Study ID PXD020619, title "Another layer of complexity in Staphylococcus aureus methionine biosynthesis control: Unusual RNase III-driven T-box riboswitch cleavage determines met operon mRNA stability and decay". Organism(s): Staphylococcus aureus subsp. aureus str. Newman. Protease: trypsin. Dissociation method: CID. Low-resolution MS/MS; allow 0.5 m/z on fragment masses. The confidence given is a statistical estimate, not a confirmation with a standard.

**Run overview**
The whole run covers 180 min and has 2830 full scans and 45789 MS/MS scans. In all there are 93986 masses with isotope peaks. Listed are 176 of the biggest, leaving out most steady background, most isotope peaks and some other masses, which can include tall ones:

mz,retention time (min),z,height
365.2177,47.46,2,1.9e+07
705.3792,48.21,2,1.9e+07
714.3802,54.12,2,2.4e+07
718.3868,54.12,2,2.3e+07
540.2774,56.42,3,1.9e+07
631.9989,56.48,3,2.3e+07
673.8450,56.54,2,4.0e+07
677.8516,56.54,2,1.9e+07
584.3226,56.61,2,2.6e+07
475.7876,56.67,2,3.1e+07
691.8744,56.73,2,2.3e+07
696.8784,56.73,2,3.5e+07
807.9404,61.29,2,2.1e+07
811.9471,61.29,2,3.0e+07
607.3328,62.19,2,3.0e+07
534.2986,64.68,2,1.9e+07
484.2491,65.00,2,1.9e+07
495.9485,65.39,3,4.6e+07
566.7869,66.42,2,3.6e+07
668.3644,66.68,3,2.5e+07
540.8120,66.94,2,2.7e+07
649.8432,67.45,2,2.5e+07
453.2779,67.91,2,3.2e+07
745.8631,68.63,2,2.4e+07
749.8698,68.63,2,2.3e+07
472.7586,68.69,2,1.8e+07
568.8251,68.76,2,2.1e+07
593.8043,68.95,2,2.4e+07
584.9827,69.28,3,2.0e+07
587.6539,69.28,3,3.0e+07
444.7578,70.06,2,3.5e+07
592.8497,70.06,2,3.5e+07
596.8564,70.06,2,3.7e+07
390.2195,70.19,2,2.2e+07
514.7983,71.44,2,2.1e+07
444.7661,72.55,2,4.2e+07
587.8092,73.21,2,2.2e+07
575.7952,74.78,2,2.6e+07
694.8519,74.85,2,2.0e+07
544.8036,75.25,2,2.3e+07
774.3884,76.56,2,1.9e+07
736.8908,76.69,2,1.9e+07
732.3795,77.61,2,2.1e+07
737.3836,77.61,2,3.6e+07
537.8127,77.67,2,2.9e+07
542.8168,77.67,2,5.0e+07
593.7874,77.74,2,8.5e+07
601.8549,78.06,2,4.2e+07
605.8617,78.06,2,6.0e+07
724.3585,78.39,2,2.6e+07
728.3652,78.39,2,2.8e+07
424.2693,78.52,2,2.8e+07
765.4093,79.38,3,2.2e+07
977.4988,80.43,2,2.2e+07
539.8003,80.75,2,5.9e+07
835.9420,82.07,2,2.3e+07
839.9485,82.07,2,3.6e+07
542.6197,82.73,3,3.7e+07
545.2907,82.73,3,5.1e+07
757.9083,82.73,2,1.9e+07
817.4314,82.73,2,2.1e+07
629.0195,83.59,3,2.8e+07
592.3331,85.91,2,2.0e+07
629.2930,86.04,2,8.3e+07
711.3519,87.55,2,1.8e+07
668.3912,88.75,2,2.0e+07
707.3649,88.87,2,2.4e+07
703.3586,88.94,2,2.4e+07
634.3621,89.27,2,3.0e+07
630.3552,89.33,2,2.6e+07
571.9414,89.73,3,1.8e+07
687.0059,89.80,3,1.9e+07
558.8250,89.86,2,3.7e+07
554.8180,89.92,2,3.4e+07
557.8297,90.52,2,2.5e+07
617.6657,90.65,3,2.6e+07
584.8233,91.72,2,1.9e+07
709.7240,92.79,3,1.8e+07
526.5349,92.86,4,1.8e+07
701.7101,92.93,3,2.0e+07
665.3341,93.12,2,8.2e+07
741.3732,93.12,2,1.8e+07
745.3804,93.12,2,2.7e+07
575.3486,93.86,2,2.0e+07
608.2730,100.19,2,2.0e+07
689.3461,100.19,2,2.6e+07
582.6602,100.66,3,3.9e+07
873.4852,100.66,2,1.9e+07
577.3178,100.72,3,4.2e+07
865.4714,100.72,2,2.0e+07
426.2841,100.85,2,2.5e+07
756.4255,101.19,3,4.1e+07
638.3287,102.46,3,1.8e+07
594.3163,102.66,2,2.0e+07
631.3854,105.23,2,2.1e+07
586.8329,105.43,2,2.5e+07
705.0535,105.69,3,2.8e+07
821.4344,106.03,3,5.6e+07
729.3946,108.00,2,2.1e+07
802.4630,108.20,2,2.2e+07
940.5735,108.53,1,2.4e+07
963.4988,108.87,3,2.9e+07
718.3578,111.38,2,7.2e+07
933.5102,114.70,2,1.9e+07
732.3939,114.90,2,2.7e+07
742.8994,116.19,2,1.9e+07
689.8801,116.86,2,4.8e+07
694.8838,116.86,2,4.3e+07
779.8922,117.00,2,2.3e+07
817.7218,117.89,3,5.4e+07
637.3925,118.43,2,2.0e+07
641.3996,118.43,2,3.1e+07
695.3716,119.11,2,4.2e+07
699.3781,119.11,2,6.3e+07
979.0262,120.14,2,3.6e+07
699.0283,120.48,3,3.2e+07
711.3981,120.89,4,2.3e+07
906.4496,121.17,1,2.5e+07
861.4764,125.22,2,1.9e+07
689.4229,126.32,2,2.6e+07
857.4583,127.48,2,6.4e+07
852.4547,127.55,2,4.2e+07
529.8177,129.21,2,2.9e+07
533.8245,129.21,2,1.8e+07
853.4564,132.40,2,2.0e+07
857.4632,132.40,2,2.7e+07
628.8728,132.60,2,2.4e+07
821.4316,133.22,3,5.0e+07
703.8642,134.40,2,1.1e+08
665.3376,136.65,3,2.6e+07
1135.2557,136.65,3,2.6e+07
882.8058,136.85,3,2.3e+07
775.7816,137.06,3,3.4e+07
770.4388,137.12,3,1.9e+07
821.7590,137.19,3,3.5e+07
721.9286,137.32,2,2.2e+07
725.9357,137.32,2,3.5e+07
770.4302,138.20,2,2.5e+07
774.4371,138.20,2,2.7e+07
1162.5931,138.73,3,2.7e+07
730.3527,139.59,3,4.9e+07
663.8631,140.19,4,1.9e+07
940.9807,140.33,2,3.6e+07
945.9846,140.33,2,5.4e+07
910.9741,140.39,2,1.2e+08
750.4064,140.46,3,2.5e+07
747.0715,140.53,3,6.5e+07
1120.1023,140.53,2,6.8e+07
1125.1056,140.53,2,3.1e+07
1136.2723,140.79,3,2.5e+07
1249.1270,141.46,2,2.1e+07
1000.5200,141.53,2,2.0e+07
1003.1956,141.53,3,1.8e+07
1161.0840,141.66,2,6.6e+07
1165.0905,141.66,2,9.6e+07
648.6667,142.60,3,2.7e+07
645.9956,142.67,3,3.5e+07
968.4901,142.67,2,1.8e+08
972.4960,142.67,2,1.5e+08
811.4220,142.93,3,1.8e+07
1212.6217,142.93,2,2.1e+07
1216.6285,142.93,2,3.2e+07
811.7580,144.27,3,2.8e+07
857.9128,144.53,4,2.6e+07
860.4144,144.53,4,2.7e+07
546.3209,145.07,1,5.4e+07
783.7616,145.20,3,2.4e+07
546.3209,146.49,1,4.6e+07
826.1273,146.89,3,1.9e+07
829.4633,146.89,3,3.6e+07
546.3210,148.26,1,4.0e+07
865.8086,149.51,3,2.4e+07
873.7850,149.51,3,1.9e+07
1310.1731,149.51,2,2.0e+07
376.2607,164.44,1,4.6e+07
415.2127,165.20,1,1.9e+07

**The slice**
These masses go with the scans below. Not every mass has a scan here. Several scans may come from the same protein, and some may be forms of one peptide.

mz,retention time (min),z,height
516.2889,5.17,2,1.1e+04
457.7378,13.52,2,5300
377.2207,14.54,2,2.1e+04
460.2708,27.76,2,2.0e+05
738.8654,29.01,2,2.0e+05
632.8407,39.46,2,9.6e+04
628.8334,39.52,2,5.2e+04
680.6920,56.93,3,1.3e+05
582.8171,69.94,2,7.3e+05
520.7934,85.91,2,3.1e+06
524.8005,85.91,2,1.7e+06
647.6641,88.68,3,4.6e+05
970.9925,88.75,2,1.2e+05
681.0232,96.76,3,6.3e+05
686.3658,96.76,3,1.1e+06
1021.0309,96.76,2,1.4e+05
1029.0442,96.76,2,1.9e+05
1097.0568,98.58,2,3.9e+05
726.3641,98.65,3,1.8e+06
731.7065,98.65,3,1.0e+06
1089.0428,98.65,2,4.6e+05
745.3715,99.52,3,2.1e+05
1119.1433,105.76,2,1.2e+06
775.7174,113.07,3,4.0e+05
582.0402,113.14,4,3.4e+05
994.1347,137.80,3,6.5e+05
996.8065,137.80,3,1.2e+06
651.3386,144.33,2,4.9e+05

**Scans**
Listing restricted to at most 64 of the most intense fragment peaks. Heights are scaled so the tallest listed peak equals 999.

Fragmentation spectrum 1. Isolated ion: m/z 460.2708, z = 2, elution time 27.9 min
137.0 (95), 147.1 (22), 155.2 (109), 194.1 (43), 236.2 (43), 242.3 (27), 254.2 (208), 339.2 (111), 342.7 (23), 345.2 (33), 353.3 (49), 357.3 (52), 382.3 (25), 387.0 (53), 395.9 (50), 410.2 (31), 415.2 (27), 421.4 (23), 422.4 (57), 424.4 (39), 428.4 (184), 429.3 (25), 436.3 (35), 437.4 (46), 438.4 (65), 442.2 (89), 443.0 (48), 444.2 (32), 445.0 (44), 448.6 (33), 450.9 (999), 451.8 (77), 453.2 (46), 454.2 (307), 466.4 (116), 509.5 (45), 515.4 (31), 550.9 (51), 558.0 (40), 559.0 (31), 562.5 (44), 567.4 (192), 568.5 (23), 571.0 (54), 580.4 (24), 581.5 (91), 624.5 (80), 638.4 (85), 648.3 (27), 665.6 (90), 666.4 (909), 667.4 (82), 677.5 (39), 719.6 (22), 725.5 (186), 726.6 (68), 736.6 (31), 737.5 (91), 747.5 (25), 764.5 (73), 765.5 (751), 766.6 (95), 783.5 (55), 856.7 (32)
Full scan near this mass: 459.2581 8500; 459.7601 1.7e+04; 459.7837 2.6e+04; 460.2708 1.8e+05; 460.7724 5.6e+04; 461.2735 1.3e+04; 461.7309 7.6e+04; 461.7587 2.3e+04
Top hit: R[+10.0083]GDDLVVK[+8.0142]
Match probability: 0.99
Runners-up: nothing close
Interpreted peaks: y1 = 155.2 | y2-H2O = 236.2 | y2 = 254.2 | b3 = 339.2 | y3 = 353.3 | b4-H2O = 436.3 | parent-H2O^2 = 450.9 | b4 = 454.2 | y4 = 466.4 | b5 = 567.4 | b5 13C = 568.5 | y5 = 581.5 | a6 = 638.4 | b6-H2O = 648.3 | b6 = 666.4 | b6 13C = 667.4 | a7 = 737.5 | b7-H2O = 747.5 | b7 = 765.5 | b7 13C = 766.6

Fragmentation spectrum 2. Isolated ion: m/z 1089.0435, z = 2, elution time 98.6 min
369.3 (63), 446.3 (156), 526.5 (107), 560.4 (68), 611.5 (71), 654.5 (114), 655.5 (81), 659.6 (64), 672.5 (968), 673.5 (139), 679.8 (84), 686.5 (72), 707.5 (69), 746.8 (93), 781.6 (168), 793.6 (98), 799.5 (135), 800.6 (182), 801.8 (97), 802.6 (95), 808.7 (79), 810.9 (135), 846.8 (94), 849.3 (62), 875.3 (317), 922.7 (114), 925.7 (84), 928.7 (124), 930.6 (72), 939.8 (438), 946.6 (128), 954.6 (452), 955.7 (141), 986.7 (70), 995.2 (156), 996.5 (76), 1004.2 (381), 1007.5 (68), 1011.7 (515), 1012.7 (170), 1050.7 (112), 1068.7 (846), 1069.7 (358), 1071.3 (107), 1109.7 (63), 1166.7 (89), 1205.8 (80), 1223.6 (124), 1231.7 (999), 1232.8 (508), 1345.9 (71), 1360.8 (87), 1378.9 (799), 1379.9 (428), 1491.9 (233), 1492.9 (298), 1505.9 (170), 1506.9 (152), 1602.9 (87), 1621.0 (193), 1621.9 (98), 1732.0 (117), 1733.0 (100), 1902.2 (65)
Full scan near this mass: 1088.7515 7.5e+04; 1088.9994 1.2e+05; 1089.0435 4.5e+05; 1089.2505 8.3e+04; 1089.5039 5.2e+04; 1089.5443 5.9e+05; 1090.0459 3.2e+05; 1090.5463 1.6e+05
Top hit: GIEEGAELFYGGPGKPEGLEK
Match probability: 0.99
Runners-up: nothing close
Interpreted peaks: y4 = 446.3 | y6-H2O = 654.5 | y6 = 672.5 | y6 13C = 673.5 | b7 = 686.5 | y14^2 = 746.8 | b8-H2O = 781.6 | b8 = 799.5 | y7 = 800.6 | y15^2 = 810.9 | y16^2 = 846.8 | y17^2 = 875.3 | b9-H2O = 928.7 | y18-H2O^2 = 930.6 | y18^2 = 939.8 | b9 = 946.6 | y9 = 954.6 | y9 13C = 955.7 | y19-H2O^2 = 995.2 | y19^2 = 1004.2 | y10 = 1011.7 | y10 13C = 1012.7 | y11-H2O = 1050.7 | y11 = 1068.7 | y11 13C = 1069.7 | b10 = 1109.7 | b11 = 1166.7 | b12 = 1223.6 | y12 = 1231.7 | y12 13C = 1232.8 | y13-H2O = 1360.8 | y13 = 1378.9 | y13 13C = 1379.9 | y14 = 1491.9 | b15 = 1505.9 | b15 13C = 1506.9 | b16 = 1602.9 | y15 = 1621.0 | y15 13C = 1621.9 | b17 or y17-NH3 = 1732.0 | b19 = 1902.2

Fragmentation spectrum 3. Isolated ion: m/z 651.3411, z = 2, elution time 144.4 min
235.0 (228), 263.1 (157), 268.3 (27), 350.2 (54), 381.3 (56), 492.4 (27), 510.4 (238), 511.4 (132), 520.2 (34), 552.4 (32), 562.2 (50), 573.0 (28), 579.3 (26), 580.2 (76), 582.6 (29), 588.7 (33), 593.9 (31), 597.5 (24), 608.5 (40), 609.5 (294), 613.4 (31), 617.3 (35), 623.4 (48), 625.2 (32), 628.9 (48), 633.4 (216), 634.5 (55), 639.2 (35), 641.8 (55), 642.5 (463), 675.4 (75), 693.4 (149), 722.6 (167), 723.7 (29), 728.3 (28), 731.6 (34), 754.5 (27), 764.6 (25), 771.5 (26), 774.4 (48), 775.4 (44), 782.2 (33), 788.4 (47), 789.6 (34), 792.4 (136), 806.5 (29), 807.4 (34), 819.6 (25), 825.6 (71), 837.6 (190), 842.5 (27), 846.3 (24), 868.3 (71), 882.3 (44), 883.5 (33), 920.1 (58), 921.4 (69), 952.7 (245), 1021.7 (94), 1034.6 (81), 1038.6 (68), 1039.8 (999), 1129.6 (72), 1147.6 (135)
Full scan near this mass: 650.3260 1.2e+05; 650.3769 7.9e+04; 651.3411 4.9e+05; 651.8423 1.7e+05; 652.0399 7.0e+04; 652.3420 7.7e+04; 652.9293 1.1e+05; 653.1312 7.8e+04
Top hit: DFSDDIVELLK[+8.0142]
Match probability: 0.99
Runners-up: nothing close
Interpreted peaks: a2 = 235.0 | b2 = 263.1 | y2 = 268.3 | b3 = 350.2 | y3 = 381.3 | y4-H2O = 492.4 | y4 = 510.4 | b5-H2O = 562.2 | b5 = 580.2 | y10^2 = 593.9 | y5 = 609.5 | parent-H2O^2 = 642.5 | b6-H2O = 675.4 | b6 = 693.4 | y6 = 722.6 | y6 13C = 723.7 | b7-H2O = 774.4 | b7 = 792.4 | y7-H2O = 819.6 | y7 = 837.6 | b8 = 921.4 | y8 = 952.7 | y9-H2O = 1021.7 | b9 = 1034.6 | y9 = 1039.8 | b10-H2O = 1129.6 | b10 = 1147.6

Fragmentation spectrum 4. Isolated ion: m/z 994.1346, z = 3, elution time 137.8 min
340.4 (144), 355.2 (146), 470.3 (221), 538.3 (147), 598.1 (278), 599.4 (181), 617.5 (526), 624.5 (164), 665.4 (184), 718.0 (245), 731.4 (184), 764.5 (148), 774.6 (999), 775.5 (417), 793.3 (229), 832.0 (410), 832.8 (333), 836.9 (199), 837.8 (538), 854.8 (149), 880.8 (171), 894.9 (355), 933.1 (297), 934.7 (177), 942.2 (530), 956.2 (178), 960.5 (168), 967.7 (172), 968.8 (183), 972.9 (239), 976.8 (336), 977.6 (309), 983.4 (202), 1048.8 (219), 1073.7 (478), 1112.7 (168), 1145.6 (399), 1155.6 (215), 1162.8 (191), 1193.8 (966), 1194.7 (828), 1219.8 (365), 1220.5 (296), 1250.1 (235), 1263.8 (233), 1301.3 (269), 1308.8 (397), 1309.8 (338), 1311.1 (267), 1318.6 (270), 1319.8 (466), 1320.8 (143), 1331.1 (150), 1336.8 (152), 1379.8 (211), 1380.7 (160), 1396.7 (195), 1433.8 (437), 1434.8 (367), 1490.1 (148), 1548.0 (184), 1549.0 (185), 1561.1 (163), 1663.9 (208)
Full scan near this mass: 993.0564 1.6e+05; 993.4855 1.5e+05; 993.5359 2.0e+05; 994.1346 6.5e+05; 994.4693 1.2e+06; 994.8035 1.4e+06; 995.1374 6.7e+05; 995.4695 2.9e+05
Top hit: ALEFNGTHMAFVDPAADPEYIFYAYK
Match probability: 0.90
Runners-up: nothing close
Interpreted peaks: y13^2 = 774.6 | y14^2 = 832.0 | b16^2 = 836.9 | y24^3 = 933.1 | y7 = 967.7 | b21^2 = 1145.6 | y9 = 1193.8 | y9 13C = 1194.7 | y10 = 1308.8 | y10 13C = 1309.8 | b12 = 1318.6 | y11 = 1379.8 | y11 13C = 1380.7 | b13 = 1433.8 | b13 13C = 1434.8 | y13 = 1548.0 | y13 13C = 1549.0

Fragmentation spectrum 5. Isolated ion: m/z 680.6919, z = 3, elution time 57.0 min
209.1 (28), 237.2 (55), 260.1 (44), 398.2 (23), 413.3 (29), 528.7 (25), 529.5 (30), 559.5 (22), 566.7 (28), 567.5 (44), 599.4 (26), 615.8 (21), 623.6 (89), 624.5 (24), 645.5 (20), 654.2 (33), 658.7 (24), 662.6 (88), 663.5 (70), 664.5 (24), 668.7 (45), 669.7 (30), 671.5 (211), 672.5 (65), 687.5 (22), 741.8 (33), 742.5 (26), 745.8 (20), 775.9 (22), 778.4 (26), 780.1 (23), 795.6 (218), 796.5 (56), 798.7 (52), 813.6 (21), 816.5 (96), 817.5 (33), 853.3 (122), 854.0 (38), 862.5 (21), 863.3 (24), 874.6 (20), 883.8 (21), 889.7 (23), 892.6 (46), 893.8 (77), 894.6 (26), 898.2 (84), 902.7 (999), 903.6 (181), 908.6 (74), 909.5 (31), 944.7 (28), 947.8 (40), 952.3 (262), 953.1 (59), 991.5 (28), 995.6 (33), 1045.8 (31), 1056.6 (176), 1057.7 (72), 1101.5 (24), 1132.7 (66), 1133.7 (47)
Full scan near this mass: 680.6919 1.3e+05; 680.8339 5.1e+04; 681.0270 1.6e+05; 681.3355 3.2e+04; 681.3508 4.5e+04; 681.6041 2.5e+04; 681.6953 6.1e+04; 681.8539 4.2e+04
Top hit: HVVDTNEISTKEEIQAVK
Match probability: 0.99
Runners-up: nothing close
Interpreted peaks: a2 = 209.1 | b2 = 237.2 | y11^2 = 623.6 | y6 = 687.5 | b7-NH3 = 778.4 | y14^2 or b7 = 795.6 | y7 = 816.5 | y7 13C = 817.5 | y15^2 = 853.3 | b15^2 = 862.5 | b16^2 = 898.2 | y16^2 = 902.7 | b8 = 908.6 | b8 13C = 909.5 | y8 = 944.7 | y17^2 = 952.3 | b9 = 995.6 | y9 = 1045.8 | y10 = 1132.7 | y10 13C = 1133.7

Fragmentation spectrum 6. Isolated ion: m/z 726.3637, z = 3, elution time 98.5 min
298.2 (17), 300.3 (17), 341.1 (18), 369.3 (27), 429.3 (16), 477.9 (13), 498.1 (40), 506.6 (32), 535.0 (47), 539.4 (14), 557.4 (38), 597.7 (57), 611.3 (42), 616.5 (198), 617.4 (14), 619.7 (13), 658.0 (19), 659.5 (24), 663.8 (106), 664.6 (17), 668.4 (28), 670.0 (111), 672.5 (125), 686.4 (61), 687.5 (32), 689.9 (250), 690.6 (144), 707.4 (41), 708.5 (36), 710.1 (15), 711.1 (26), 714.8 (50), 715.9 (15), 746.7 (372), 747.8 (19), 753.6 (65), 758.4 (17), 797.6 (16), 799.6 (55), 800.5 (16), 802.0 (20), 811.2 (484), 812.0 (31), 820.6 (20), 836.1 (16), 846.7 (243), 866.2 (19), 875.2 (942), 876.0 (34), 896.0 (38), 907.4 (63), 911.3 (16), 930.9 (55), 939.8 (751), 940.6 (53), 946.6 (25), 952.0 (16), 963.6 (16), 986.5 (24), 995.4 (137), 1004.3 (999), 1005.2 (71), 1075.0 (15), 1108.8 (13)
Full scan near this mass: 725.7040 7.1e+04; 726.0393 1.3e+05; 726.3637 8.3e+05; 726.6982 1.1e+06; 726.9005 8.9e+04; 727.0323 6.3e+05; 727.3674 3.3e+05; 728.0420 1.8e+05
Same neutral mass as scan 2, at another charge and at about the same time. Shared peaks include scan 2's b9, y6, y14^2, y15^2, y16^2, y17^2, y18^2 and y19^2.
Top hit: GIEEGAELFYGGPGKPEGLEK
Match probability: 0.99
Runners-up: nothing close
Interpreted peaks: y10^2 = 506.6 | y11^2 = 535.0 | y12^2 = 616.5 | y19-H2O^3 = 663.8 | b7-H2O = 668.4 | y19^3 = 670.0 | y6 = 672.5 | b7 = 686.4 | b7 13C = 687.5 | y14^2 = 746.7 | b15^2 = 753.6 | b8 = 799.6 | y15^2 = 811.2 | y16^2 = 846.7 | y17^2 = 875.2 | y18^2 = 939.8 | b9 = 946.6 | y19-H2O^2 or y19-NH3^2 = 995.4 | y19^2 = 1004.3

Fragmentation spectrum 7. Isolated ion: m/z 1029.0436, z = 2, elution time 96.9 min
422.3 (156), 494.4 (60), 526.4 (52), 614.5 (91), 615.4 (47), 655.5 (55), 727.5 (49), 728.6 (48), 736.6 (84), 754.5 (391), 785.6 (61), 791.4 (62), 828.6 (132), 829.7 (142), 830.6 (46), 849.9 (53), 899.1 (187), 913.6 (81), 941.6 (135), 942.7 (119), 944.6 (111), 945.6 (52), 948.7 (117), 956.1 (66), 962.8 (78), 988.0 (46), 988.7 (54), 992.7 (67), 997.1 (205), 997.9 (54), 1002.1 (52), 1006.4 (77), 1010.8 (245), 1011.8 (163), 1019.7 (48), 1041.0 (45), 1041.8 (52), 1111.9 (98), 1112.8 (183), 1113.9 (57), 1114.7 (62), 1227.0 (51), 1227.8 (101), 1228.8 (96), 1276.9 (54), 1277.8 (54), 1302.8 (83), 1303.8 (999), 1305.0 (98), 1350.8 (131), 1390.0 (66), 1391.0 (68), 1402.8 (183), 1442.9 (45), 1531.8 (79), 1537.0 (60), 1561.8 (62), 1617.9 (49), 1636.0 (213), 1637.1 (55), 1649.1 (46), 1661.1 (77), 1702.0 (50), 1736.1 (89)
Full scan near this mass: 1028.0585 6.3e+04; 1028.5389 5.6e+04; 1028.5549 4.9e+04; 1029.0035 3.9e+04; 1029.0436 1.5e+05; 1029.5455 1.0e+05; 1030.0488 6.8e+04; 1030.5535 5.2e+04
Top hit: FLK[+8.0142]EEVPEEYYTVPLGK[+8.0142]
Match probability: 0.99
Runners-up: nothing close
Interpreted peaks: y4 = 422.3 | b4 = 526.4 | b5 = 655.5 | b6-H2O = 736.6 | b6 = 754.5 | y7 = 785.6 | y15^2 = 899.1 | y8 = 948.7 | b8-H2O = 962.8 | y11 = 1303.8 | y11 13C = 1305.0 | y12 = 1402.8 | y13 = 1531.8 | b12 = 1537.0 | b13-H2O = 1617.9 | b13 = 1636.0 | b13 13C = 1637.1 | y14 = 1661.1

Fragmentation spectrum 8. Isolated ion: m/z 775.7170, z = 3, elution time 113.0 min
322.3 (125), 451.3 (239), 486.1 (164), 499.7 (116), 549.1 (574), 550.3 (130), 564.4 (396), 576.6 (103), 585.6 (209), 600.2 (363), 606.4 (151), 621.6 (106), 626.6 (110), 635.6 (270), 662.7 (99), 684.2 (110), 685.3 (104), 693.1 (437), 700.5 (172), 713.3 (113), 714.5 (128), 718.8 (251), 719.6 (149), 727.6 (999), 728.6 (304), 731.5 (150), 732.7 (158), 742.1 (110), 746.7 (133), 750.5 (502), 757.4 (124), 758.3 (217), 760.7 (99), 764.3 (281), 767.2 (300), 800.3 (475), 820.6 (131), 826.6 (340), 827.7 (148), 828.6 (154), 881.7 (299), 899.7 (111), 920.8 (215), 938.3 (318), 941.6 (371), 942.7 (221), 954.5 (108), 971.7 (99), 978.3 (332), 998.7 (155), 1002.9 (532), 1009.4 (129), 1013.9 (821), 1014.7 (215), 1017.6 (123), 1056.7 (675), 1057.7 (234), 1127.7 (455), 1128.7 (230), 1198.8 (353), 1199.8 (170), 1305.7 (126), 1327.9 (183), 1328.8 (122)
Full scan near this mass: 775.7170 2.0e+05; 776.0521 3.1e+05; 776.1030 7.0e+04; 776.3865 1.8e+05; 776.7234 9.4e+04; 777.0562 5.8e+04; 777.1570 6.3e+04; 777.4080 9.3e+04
Top hit: GNKADVDKAVEAADDVYLEFR
Match probability: 0.99
Runners-up: nothing close
Interpreted peaks: y2 = 322.3 | y3 = 451.3 | y4 or b11^2 = 564.4 | b6 = 585.6 | b12^2 or y10^2 = 600.2 | b13-H2O^2 = 626.6 | b13^2 = 635.6 | b14-H2O^2 = 684.2 | b14^2 = 693.1 | b7 = 700.5 | y5 = 727.6 | y5 13C = 728.6 | b15^2 = 750.5 | b16^2 = 800.3 | y6 = 826.6 | y6 13C = 827.7 | b8 = 828.6 | b17^2 = 881.7 | b9 = 899.7 | y16^2 = 920.8 | b18^2 = 938.3 | y7 = 941.6 | y7 13C = 942.7 | y17^2 = 978.3 | b10 = 998.7 | b19^2 = 1002.9 | y18^2 = 1013.9 | y8 = 1056.7 | y8 13C = 1057.7 | y9 = 1127.7 | y9 13C = 1128.7 | b12 or y10 = 1198.8 | y11 = 1327.9 | y11 13C = 1328.8

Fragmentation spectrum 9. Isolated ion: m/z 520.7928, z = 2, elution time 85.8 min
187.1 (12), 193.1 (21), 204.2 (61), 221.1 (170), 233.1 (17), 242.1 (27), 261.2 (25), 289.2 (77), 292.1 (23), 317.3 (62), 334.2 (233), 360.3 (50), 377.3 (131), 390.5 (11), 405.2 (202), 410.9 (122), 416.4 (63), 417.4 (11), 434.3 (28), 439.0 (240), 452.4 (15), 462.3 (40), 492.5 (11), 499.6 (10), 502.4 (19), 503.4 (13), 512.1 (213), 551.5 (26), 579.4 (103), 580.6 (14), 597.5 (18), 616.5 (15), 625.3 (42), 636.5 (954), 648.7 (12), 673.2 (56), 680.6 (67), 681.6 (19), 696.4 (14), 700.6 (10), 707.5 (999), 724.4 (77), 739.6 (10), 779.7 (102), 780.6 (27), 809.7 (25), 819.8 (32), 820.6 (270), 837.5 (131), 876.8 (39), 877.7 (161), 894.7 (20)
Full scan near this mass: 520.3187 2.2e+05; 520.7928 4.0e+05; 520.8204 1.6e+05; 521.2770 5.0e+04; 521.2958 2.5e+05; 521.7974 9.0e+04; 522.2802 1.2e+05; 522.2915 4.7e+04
Top hit: YGLAGYVIGK
Match probability: 0.99
Runners-up: nothing close
Interpreted peaks: a2 = 193.1 | y2 = 204.2 | b2 = 221.1 | y3 = 317.3 | b3 = 334.2 | a4 = 377.3 | b4 = 405.2 | y8^2 = 410.9 | y4 = 416.4 | y4 13C = 417.4 | a5 = 434.3 | b5 = 462.3 | parent-H2O^2 = 512.1 | y5 = 579.4 | y5 13C = 580.6 | b6 = 625.3 | y6 = 636.5 | y7 = 707.5 | b7 = 724.4 | y8 = 820.6 | b8 = 837.5 | y9 = 877.7 | b9 = 894.7

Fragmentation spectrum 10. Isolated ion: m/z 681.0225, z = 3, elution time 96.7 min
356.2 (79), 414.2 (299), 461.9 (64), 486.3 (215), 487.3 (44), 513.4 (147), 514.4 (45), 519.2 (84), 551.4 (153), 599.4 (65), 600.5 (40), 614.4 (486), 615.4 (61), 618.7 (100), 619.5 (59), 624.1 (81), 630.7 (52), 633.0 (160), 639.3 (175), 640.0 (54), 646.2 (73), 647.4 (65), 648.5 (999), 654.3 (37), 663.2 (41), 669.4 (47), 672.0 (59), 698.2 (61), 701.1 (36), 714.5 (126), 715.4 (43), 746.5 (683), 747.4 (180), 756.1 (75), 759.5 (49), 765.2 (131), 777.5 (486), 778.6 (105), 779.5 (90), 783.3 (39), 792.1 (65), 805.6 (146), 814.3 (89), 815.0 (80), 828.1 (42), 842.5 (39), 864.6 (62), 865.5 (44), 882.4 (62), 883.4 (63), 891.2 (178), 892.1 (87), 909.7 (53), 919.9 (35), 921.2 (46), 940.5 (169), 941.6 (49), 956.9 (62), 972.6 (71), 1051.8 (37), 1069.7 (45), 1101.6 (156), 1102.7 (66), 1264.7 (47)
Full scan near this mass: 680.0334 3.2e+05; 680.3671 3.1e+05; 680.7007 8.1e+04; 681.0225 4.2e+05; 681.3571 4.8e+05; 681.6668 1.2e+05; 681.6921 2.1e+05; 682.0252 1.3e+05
Top hit: FLKEEVPEEYYTVPLGK
Match probability: 0.99
Runners-up: nothing close
Interpreted peaks: y4 = 414.2 | y5 = 513.4 | y5 13C = 514.4 | b9^2 = 551.4 | y6 = 614.4 | y6 13C = 615.4 | b10-H2O^2 = 624.1 | b10^2 = 633.0 | y11-H2O^2 = 639.3 | y11^2 = 648.5 | b11^2 = 714.5 | b6 = 746.5 | b6 13C = 747.4 | y7-H2O = 759.5 | b12^2 = 765.2 | y7 = 777.5 | y7 13C = 778.6 | b13-H2O^2 = 805.6 | b13^2 = 814.3 | y15^2 = 891.2 | y8 = 940.5 | y8 13C = 941.6 | b8 = 972.6 | y9 = 1069.7 | b9 = 1101.6 | b9 13C = 1102.7 | b10 = 1264.7

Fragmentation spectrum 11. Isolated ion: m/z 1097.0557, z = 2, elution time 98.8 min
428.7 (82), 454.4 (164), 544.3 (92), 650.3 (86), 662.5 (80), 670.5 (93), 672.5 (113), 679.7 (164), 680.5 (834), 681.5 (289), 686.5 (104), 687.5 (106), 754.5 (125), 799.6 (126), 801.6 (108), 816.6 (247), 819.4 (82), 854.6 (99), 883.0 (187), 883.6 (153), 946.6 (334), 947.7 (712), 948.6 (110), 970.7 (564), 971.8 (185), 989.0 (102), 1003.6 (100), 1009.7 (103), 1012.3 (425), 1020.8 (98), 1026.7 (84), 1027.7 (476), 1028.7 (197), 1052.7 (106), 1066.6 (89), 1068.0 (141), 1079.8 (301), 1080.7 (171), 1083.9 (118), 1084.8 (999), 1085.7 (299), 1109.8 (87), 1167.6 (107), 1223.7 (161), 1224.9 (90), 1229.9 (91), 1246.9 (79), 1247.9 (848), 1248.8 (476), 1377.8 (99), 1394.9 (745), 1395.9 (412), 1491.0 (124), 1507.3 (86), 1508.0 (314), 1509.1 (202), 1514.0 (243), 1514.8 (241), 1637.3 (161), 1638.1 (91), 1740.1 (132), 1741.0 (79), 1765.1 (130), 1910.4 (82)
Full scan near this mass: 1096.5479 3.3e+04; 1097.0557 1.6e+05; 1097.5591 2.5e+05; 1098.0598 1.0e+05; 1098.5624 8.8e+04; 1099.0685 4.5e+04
Relative to scan 2, the neutral mass is about 16.02 Da heavier. The peaks in common include scan 2's b7, b8, b9, b10 and b12. Shifted by that mass: scan 2's y7 to 816.6, y9 to 970.7, y10 to 1027.7, y11 to 1084.8, y12 to 1247.9.
Top hit: GIEEGAELFYGGPGK[+8.0142]PEGLEK[+8.0142]
Match probability: 0.99
Runners-up: nothing close
Interpreted peaks: y4 = 454.4 | y6-H2O = 662.5 | y6 = 680.5 | y6 13C = 681.5 | b7 = 686.5 | y14^2 = 754.5 | b8 = 799.6 | y7 = 816.6 | y15^2 = 819.4 | y16^2 = 854.6 | b9 = 946.6 | y18^2 = 947.7 | y9 = 970.7 | y9 13C = 971.8 | y10-H2O = 1009.7 | y19^2 = 1012.3 | y10 = 1027.7 | y10 13C = 1028.7 | y11 = 1084.8 | y11 13C = 1085.7 | b10 = 1109.8 | b12 = 1223.7 | b12 13C = 1224.9 | y12 = 1247.9 | y12 13C = 1248.8 | b14 = 1377.8 | y13 = 1394.9 | y13 13C = 1395.9 | y14-NH3 = 1491.0 | y14 = 1508.0 | y14 13C = 1509.1 | b15 = 1514.0 | b15 13C = 1514.8 | y17 = 1765.1

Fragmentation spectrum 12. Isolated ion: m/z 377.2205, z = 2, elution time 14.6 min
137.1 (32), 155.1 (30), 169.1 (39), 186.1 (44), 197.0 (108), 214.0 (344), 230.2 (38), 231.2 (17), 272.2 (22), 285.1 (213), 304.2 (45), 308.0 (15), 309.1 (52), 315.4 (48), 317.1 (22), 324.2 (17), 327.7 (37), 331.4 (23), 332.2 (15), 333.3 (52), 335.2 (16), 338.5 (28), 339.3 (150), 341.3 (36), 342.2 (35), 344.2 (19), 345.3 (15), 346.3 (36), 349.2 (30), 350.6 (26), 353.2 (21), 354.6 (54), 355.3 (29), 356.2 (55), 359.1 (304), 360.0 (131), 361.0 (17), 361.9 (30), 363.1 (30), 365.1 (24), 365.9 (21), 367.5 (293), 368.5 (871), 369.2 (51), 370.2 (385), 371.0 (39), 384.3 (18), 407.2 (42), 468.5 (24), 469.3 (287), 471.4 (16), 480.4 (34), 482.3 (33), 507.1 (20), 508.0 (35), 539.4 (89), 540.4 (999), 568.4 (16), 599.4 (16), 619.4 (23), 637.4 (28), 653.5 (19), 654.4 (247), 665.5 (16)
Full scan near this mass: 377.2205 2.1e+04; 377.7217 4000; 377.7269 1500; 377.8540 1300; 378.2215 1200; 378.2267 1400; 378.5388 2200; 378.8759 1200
Top hit: VNAVSQK[+8.0142]
Match probability: 0.99
Runners-up: nothing close
Interpreted peaks: y1 = 155.1 | a2 = 186.1 | b2-NH3 = 197.0 | b2 = 214.0 | b3 = 285.1 | y3-NH3 = 353.2 | a4 = 356.2 | parent-H2O^2 = 368.5 | y3 = 370.2 | b4 = 384.3 | y4 = 469.3 | y5 = 540.4 | b6 = 599.4 | y6-NH3 = 637.4 | y6 = 654.4

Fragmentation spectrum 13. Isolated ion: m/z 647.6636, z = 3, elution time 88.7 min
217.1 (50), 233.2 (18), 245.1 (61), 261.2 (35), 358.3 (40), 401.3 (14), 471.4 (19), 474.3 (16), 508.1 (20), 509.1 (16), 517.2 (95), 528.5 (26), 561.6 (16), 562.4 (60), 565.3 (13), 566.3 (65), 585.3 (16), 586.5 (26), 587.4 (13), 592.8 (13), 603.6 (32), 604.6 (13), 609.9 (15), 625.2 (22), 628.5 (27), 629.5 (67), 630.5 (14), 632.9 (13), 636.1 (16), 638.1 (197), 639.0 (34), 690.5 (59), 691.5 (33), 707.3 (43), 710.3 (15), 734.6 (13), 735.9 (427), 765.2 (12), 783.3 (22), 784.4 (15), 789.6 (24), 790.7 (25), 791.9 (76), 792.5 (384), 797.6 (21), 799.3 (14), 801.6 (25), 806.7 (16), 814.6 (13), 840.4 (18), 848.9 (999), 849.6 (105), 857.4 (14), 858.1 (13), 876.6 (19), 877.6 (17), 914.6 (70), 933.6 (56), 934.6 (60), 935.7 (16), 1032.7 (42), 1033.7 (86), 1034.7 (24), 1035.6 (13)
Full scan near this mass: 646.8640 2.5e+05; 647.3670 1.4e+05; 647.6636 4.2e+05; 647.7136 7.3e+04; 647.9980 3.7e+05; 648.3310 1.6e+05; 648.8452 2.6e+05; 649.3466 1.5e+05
Top hit: LMILGNDEPYNNEFK[+8.0142]K[+8.0142]
Match probability: 0.90
Runners-up: nothing close
Interpreted peaks: a2 = 217.1 | b2 = 245.1 | b3 = 358.3 | y11^2 = 707.3 | y12^2 = 735.9 | y13^2 = 792.5 | y14^2 = 848.9 | y15^2 = 914.6

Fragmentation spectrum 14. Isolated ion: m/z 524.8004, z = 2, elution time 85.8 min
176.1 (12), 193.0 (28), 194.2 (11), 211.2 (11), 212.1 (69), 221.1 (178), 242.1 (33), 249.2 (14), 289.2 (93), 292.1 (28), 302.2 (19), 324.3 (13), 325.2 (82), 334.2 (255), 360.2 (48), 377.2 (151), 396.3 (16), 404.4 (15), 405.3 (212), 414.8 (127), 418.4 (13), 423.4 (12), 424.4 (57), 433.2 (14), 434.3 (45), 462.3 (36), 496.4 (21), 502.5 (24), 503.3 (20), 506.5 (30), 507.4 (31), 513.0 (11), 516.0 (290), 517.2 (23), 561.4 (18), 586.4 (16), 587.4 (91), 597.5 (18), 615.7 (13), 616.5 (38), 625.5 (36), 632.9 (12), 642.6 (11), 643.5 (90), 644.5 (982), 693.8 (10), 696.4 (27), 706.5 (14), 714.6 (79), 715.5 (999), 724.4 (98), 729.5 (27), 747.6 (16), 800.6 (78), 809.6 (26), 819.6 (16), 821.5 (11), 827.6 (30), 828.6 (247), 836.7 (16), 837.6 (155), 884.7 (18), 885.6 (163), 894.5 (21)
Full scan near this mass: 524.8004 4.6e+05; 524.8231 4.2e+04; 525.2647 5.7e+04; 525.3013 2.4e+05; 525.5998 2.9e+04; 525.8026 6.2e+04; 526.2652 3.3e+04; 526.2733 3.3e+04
Relative to scan 9, the neutral mass is about 8.02 Da heavier. Shared peaks include that scan's b2, b3, b4, b5, b6, b7, b8 and b9. Shifted by that mass: that scan's y2 to 212.1, y3 to 325.2, y4 to 424.4, y5 to 587.4, y6 to 644.5.
Top hit: YGLAGYVIGK[+8.0142]
Match probability: 0.99
Runners-up: nothing close
Interpreted peaks: y2 = 212.1 | b2 = 221.1 | y3 = 325.2 | b3 = 334.2 | a4 = 377.2 | b4 = 405.3 | y8^2 = 414.8 | y4 = 424.4 | a5 = 434.3 | b5 = 462.3 | parent-H2O^2 = 516.0 | y5 = 587.4 | b6 = 625.5 | y6 = 644.5 | a7 = 696.4 | y7 = 715.5 | b7 = 724.4 | a8 = 809.6 | y8 = 828.6 | b8 = 837.6 | y9 = 885.6 | b9 = 894.5

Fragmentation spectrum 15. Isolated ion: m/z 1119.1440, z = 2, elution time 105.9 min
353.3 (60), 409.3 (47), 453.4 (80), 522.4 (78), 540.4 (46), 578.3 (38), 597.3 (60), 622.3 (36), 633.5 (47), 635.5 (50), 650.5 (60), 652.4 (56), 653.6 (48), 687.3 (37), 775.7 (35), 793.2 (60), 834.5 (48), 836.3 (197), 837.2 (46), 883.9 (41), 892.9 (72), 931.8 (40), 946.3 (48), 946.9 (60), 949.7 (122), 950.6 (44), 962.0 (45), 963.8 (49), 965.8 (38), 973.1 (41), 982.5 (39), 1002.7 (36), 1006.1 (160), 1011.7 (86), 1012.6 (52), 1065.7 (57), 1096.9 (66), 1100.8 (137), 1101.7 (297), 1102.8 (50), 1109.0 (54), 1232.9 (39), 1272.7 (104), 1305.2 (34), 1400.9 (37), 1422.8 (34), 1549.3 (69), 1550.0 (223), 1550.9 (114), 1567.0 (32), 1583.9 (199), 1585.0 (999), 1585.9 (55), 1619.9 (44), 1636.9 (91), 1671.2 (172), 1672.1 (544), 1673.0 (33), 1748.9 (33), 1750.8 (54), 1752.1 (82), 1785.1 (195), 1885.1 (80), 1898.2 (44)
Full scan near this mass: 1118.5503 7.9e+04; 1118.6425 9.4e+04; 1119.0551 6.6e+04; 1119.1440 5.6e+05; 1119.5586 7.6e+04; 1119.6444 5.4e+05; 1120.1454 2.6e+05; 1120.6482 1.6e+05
Top hit: not identified

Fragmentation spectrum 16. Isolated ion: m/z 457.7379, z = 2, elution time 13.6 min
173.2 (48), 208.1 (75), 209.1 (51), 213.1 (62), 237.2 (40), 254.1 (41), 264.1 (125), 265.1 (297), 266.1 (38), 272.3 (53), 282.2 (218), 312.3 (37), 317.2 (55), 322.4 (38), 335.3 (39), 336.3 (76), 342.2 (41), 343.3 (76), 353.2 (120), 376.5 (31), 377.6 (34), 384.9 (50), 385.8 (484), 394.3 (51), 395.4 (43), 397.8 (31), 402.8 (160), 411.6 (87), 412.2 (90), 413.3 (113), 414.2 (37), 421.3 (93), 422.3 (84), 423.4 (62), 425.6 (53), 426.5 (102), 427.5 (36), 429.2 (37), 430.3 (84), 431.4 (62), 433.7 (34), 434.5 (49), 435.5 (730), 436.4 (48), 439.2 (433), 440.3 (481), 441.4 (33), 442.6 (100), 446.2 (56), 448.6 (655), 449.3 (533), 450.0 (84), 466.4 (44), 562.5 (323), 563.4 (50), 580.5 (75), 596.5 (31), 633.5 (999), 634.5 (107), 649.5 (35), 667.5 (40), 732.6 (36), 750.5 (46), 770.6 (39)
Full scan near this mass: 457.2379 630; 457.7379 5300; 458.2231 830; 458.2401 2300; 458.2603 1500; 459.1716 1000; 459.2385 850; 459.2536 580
Top hit: [+57.0215]-SHALNSTK
Match probability: 0.85
Runners-up: nothing close
Interpreted peaks: a2 = 254.1 | b2-H2O = 264.1 | b2-NH3 = 265.1 | b2 = 282.2 | b3 = 353.2 | y7^2 = 385.8 | parent-H2O^2 = 448.6 | y4 = 449.3 | b4 = 466.4 | y5 = 562.5 | y6 = 633.5 | y6 13C = 634.5 | b6 = 667.5

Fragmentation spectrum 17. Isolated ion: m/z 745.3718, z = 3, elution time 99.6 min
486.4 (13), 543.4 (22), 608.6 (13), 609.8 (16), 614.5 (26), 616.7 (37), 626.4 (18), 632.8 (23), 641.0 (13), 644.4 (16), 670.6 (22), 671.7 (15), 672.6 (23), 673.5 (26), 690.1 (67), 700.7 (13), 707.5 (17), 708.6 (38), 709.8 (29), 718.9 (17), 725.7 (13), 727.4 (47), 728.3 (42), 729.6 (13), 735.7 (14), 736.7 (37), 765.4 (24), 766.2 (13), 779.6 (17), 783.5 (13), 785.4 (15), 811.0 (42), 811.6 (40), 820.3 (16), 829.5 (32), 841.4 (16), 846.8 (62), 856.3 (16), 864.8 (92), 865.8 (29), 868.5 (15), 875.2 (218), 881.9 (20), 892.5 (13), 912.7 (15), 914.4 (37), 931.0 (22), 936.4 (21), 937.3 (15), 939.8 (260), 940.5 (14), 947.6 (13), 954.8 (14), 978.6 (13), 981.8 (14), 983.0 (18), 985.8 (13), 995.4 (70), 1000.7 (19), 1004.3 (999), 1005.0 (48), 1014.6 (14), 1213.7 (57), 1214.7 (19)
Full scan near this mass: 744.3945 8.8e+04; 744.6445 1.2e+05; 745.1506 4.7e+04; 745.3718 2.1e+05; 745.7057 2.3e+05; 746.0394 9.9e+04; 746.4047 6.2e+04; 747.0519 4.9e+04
Top hit: [+57.0215]-GIEEGAELFYGGPGKPEGLEK
Match probability: 0.35
Runners-up: nothing close
Interpreted peaks: b5 = 543.4 | y13^2 = 690.1 | y15^2 = 811.0 | y17^2 = 875.2 | y9-H2O = 936.4 | y9-H2O 13C = 937.3 | y18^2 = 939.8 | y19^2 = 1004.3

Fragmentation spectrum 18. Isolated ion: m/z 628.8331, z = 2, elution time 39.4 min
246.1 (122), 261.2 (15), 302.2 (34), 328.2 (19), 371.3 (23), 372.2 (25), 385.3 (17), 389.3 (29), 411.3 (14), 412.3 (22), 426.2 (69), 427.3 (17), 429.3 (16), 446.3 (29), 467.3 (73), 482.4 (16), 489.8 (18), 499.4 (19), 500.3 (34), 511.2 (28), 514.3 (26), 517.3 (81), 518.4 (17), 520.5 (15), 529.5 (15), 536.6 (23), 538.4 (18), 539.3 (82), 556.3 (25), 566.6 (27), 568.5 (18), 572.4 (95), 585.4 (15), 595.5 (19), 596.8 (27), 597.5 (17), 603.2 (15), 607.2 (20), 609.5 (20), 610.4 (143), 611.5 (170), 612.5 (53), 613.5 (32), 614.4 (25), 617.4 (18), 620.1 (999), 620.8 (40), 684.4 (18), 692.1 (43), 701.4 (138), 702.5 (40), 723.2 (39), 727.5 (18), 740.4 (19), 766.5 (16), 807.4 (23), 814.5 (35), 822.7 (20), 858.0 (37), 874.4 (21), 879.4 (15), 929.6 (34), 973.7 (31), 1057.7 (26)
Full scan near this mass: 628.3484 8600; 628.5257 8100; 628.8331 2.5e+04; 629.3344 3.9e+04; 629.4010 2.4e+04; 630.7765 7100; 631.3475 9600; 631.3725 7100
Top hit: QAQDLALQQNK
Match probability: 0.99
Runners-up: nothing close
Interpreted peaks: y3-H2O = 371.3 | y3-NH3 = 372.2 | y3 = 389.3 | b4-NH3 = 426.2 | b4-NH3 13C = 427.3 | y4-NH3 = 500.3 | y4 = 517.3 | y4 13C = 518.4 | b5-NH3 = 539.3 | b5 = 556.3 | b6-NH3 = 610.4 | parent-H2O^2 = 620.1 | y6 = 701.4 | y6 13C = 702.5 | b7 = 740.4 | y7 = 814.5 | y8 = 929.6 | y9 = 1057.7

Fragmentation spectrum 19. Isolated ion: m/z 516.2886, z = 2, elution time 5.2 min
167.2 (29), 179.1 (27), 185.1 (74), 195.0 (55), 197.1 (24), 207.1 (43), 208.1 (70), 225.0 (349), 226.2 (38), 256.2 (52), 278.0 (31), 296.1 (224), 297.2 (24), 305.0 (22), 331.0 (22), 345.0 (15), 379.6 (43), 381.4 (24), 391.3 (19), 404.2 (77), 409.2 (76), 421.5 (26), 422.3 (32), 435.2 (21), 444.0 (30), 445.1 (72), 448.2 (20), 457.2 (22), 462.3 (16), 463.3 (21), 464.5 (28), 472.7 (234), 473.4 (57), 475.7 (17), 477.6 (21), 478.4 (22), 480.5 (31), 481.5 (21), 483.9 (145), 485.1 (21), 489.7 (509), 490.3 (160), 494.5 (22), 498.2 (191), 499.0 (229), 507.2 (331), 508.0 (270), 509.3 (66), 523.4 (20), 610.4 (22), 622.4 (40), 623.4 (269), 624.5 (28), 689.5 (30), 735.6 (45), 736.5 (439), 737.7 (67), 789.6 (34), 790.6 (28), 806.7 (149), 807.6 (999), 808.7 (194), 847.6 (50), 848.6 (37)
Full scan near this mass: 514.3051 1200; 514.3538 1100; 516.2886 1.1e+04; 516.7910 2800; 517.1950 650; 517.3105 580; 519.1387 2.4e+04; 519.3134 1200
Top hit: SHALNSTK[+8.0142]R[+10.0083]
Match probability: 0.99
Runners-up: nothing close
Interpreted peaks: y1-H2O = 167.2 | y1 = 185.1 | a2 = 197.1 | b2-H2O = 207.1 | b2 = 225.0 | b3 = 296.1 | b4 = 409.2 | y3 = 422.3 | y8^2 = 472.7 | parent-H2O^2 = 507.2 | y4 = 509.3 | y5 = 623.4 | y5 13C = 624.5 | y6 = 736.5 | y6 13C = 737.7 | y7 = 807.6 | y7 13C = 808.7 | b8 = 847.6

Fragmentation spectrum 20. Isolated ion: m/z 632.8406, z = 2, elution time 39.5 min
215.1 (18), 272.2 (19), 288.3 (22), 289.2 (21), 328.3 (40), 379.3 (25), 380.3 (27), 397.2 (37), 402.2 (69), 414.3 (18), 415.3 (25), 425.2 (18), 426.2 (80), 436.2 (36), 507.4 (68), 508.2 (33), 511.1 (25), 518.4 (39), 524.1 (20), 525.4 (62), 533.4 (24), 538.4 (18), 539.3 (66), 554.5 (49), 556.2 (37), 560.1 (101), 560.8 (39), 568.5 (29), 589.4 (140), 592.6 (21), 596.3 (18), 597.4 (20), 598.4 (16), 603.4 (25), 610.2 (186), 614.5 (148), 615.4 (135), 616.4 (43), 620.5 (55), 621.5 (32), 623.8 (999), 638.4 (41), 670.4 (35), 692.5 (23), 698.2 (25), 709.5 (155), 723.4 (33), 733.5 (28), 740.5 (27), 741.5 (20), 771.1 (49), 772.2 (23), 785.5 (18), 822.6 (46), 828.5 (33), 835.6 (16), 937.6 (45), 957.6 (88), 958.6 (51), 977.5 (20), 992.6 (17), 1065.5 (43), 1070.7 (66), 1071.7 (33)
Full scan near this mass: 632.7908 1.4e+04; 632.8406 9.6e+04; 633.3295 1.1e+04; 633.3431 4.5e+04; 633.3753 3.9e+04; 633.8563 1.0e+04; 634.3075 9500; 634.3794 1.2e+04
Against scan 18, the neutral mass is about 8.02 Da heavier. The peaks in common include that scan's b7. Shifted by that mass: that scan's y3 to 397.2, y4 to 525.4, y6 to 709.5, y7 to 822.6, y8 to 937.6.
Top hit: QAQDLALQQNK[+8.0142]
Match probability: 0.99
Runners-up: nothing close
Interpreted peaks: b3 = 328.3 | y3-H2O = 379.3 | y3-NH3 = 380.3 | y3 = 397.2 | a4 = 415.3 | b4-H2O = 425.2 | b4-NH3 = 426.2 | y4-H2O = 507.4 | y4 = 525.4 | y9^2 = 533.4 | b5-H2O = 538.4 | b5-NH3 = 539.3 | y10-H2O^2 = 560.1 | parent-H2O^2 = 623.8 | y5 = 638.4 | y6-NH3 = 692.5 | y6 = 709.5 | b7-NH3 = 723.4 | b7 = 740.5 | y7 = 822.6 | y8 = 937.6

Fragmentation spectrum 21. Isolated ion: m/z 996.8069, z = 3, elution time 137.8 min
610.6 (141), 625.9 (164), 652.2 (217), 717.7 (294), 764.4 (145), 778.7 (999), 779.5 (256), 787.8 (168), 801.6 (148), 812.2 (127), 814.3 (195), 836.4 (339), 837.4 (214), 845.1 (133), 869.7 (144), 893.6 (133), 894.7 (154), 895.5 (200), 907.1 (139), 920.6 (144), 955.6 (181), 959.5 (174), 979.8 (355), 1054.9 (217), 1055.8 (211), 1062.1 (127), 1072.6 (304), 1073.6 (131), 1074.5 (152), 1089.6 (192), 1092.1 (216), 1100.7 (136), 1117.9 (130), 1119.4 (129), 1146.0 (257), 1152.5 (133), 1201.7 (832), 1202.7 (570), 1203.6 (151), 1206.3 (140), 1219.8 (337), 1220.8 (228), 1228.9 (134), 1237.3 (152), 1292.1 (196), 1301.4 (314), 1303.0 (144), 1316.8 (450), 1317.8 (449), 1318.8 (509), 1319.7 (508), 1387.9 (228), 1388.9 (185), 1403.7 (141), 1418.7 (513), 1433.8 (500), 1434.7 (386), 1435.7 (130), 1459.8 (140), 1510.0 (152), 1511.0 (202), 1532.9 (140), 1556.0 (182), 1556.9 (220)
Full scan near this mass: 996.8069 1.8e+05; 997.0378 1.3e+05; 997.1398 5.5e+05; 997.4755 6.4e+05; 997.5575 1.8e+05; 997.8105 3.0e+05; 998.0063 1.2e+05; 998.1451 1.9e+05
Compared with scan 4, this peptide measures about 8.02 Da heavier. Recurring here: scan 4's b12, b13 and b21^2. Shifted by that mass, divided by the ion's charge: scan 4's y9 to 1201.7, y10 to 1316.8, y11 to 1387.9, y13 to 1556.0, y13^2 to 778.7.
Top hit: ALEFNGTHMAFVDPAADPEYIFYAYK[+8.0142]
Match probability: 0.85
Runners-up: nothing close
Interpreted peaks: b11^2 = 610.6 | b13^2 = 717.7 | y13^2 = 778.7 | b15^2 = 801.6 | b17^2 = 894.7 | b10 = 1072.6 | b10 13C = 1073.6 | b21^2 = 1146.0 | y9 = 1201.7 | y9 13C = 1202.7 | y10 = 1316.8 | y10 13C = 1317.8 | b12 = 1318.8 | b12 13C = 1319.7 | y11 = 1387.9 | y11 13C = 1388.9 | b13 = 1433.8 | b13 13C = 1434.7 | y13 = 1556.0 | y13 13C = 1556.9

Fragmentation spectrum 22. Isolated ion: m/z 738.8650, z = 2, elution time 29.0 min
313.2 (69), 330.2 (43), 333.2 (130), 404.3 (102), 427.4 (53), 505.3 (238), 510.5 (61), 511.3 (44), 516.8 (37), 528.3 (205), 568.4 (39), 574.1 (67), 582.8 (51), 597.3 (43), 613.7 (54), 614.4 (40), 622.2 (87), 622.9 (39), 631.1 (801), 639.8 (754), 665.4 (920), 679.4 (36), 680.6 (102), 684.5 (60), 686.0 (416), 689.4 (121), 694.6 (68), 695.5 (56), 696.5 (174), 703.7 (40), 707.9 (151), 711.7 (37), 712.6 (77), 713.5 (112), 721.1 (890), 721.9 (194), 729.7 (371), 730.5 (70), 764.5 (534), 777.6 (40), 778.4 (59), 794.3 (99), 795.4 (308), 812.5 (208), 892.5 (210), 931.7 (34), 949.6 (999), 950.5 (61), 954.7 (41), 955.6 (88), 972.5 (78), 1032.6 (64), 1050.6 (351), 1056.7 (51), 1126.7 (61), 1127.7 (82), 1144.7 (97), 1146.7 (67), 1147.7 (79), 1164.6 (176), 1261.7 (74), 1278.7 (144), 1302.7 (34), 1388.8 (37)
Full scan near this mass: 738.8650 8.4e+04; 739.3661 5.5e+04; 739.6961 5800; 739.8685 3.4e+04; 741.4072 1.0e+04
Top hit: VVNNTGQVC[+57.0215]TAGTR
Match probability: 0.99
Runners-up: nothing close
Interpreted peaks: b3 = 313.2 | y3 = 333.2 | y4 = 404.3 | b4 = 427.4 | y5 = 505.3 | b5-H2O = 510.5 | b5 = 528.3 | b6-NH3 = 568.4 | y11^2 = 582.8 | y12-H2O^2 = 631.1 | y12^2 = 639.8 | y6 = 665.4 | y13-H2O^2 = 680.6 | y13^2 = 689.4 | b7-NH3 = 696.5 | b7 = 713.5 | parent-H2O^2 = 729.7 | y7 = 764.5 | b8-NH3 = 795.4 | b8 = 812.5 | y8 = 892.5 | y9 = 949.6 | y9 13C = 950.5 | b9-H2O = 954.7 | b9-NH3 = 955.6 | b9 = 972.5 | y10-H2O = 1032.6 | y10 = 1050.6 | b10-NH3 = 1056.7 | b11-H2O = 1126.7 | b11-NH3 = 1127.7 | b11 = 1144.7 | y11-H2O = 1146.7 | y11 = 1164.6 | y12-NH3 = 1261.7 | y12 = 1278.7 | b13 = 1302.7

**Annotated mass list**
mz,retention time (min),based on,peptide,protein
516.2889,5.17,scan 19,SHALNSTK[+8.0142]R[+10.0083],rpmB
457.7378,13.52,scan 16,[+57.0215]-SHALNSTK,rpmB
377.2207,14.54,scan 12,VNAVSQK[+8.0142],qoxA
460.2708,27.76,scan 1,R[+10.0083]GDDLVVK[+8.0142],SAV2122
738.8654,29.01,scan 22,VVNNTGQVC[+57.0215]TAGTR,SAV2122
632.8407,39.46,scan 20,QAQDLALQQNK[+8.0142],Pyruvate dehydrogenase E1 component subunit beta (A0A0H3KGN6)
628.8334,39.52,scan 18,QAQDLALQQNK,Pyruvate dehydrogenase E1 component subunit beta (A0A0H3KGN6)
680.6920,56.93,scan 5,HVVDTNEISTKEEIQAVK,Hydrolase (A0A0H3K7C3)
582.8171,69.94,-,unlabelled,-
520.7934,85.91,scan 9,YGLAGYVIGK,SAV2122
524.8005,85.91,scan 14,YGLAGYVIGK[+8.0142],SAV2122
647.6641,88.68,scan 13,LMILGNDEPYNNEFK[+8.0142]K[+8.0142],qoxA
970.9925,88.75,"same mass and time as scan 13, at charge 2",LMILGNDEPYNNEFK[+8.0142]K[+8.0142],qoxA
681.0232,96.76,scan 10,FLKEEVPEEYYTVPLGK,Pyruvate dehydrogenase E1 component subunit beta (A0A0H3KGN6)
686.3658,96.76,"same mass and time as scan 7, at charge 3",FLK[+8.0142]EEVPEEYYTVPLGK[+8.0142],Pyruvate dehydrogenase E1 component subunit beta (A0A0H3KGN6)
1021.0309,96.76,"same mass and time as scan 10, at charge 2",FLKEEVPEEYYTVPLGK,Pyruvate dehydrogenase E1 component subunit beta (A0A0H3KGN6)
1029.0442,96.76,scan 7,FLK[+8.0142]EEVPEEYYTVPLGK[+8.0142],Pyruvate dehydrogenase E1 component subunit beta (A0A0H3KGN6)
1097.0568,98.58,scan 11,GIEEGAELFYGGPGK[+8.0142]PEGLEK[+8.0142],SAV2122
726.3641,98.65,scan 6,GIEEGAELFYGGPGKPEGLEK,SAV2122
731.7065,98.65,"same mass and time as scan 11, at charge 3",GIEEGAELFYGGPGK[+8.0142]PEGLEK[+8.0142],SAV2122
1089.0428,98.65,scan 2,GIEEGAELFYGGPGKPEGLEK,SAV2122
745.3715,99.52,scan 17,[+57.0215]-GIEEGAELFYGGPGKPEGLEK (only a guess),"SAV2122, if the peptide is right"
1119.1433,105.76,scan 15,unlabelled,-
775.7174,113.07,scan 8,GNKADVDKAVEAADDVYLEFR,SAV2122
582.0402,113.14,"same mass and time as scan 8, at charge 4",GNKADVDKAVEAADDVYLEFR,SAV2122
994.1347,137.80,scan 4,ALEFNGTHMAFVDPAADPEYIFYAYK,qoxA
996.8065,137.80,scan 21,ALEFNGTHMAFVDPAADPEYIFYAYK[+8.0142],qoxA
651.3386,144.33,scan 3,DFSDDIVELLK[+8.0142],Hydrolase (A0A0H3K7C3)

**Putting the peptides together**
- Scans 1, 2, 6, 8, 9, 11, 14 and 22: 5 peptides of Putative aldehyde dehydrogenase (SAV2122, Q99SD6). These scans cover residues 39-59, 127-134, 271-284, 337-357 and 405-414 of its 475 residues. Scan 17 may belong here too.
- Scans 3 and 5: 2 peptides of Hydrolase (NWMN_0584, A0A0H3K7C3). These scans cover residues 70-80 and 167-184 of its 266 residues.
- Scans 4, 12, 13 and 21: 3 peptides of Probable quinol oxidase subunit 2 (qoxA, Q99V36). These scans cover residues 214-220, 252-277 and 323-338 of its 366 residues.
- Scans 7, 10, 18 and 20: 2 peptides of Pyruvate dehydrogenase E1 component subunit beta (NWMN_1422, A0A0H3KGN6). These scans cover residues 12-22 and 179-195 of its 327 residues.
- Scans 16 and 19: 2 peptides of Large ribosomal subunit protein bL28 (rpmB, A6QGC4). These scans cover residues 19-27 of its 62 residues.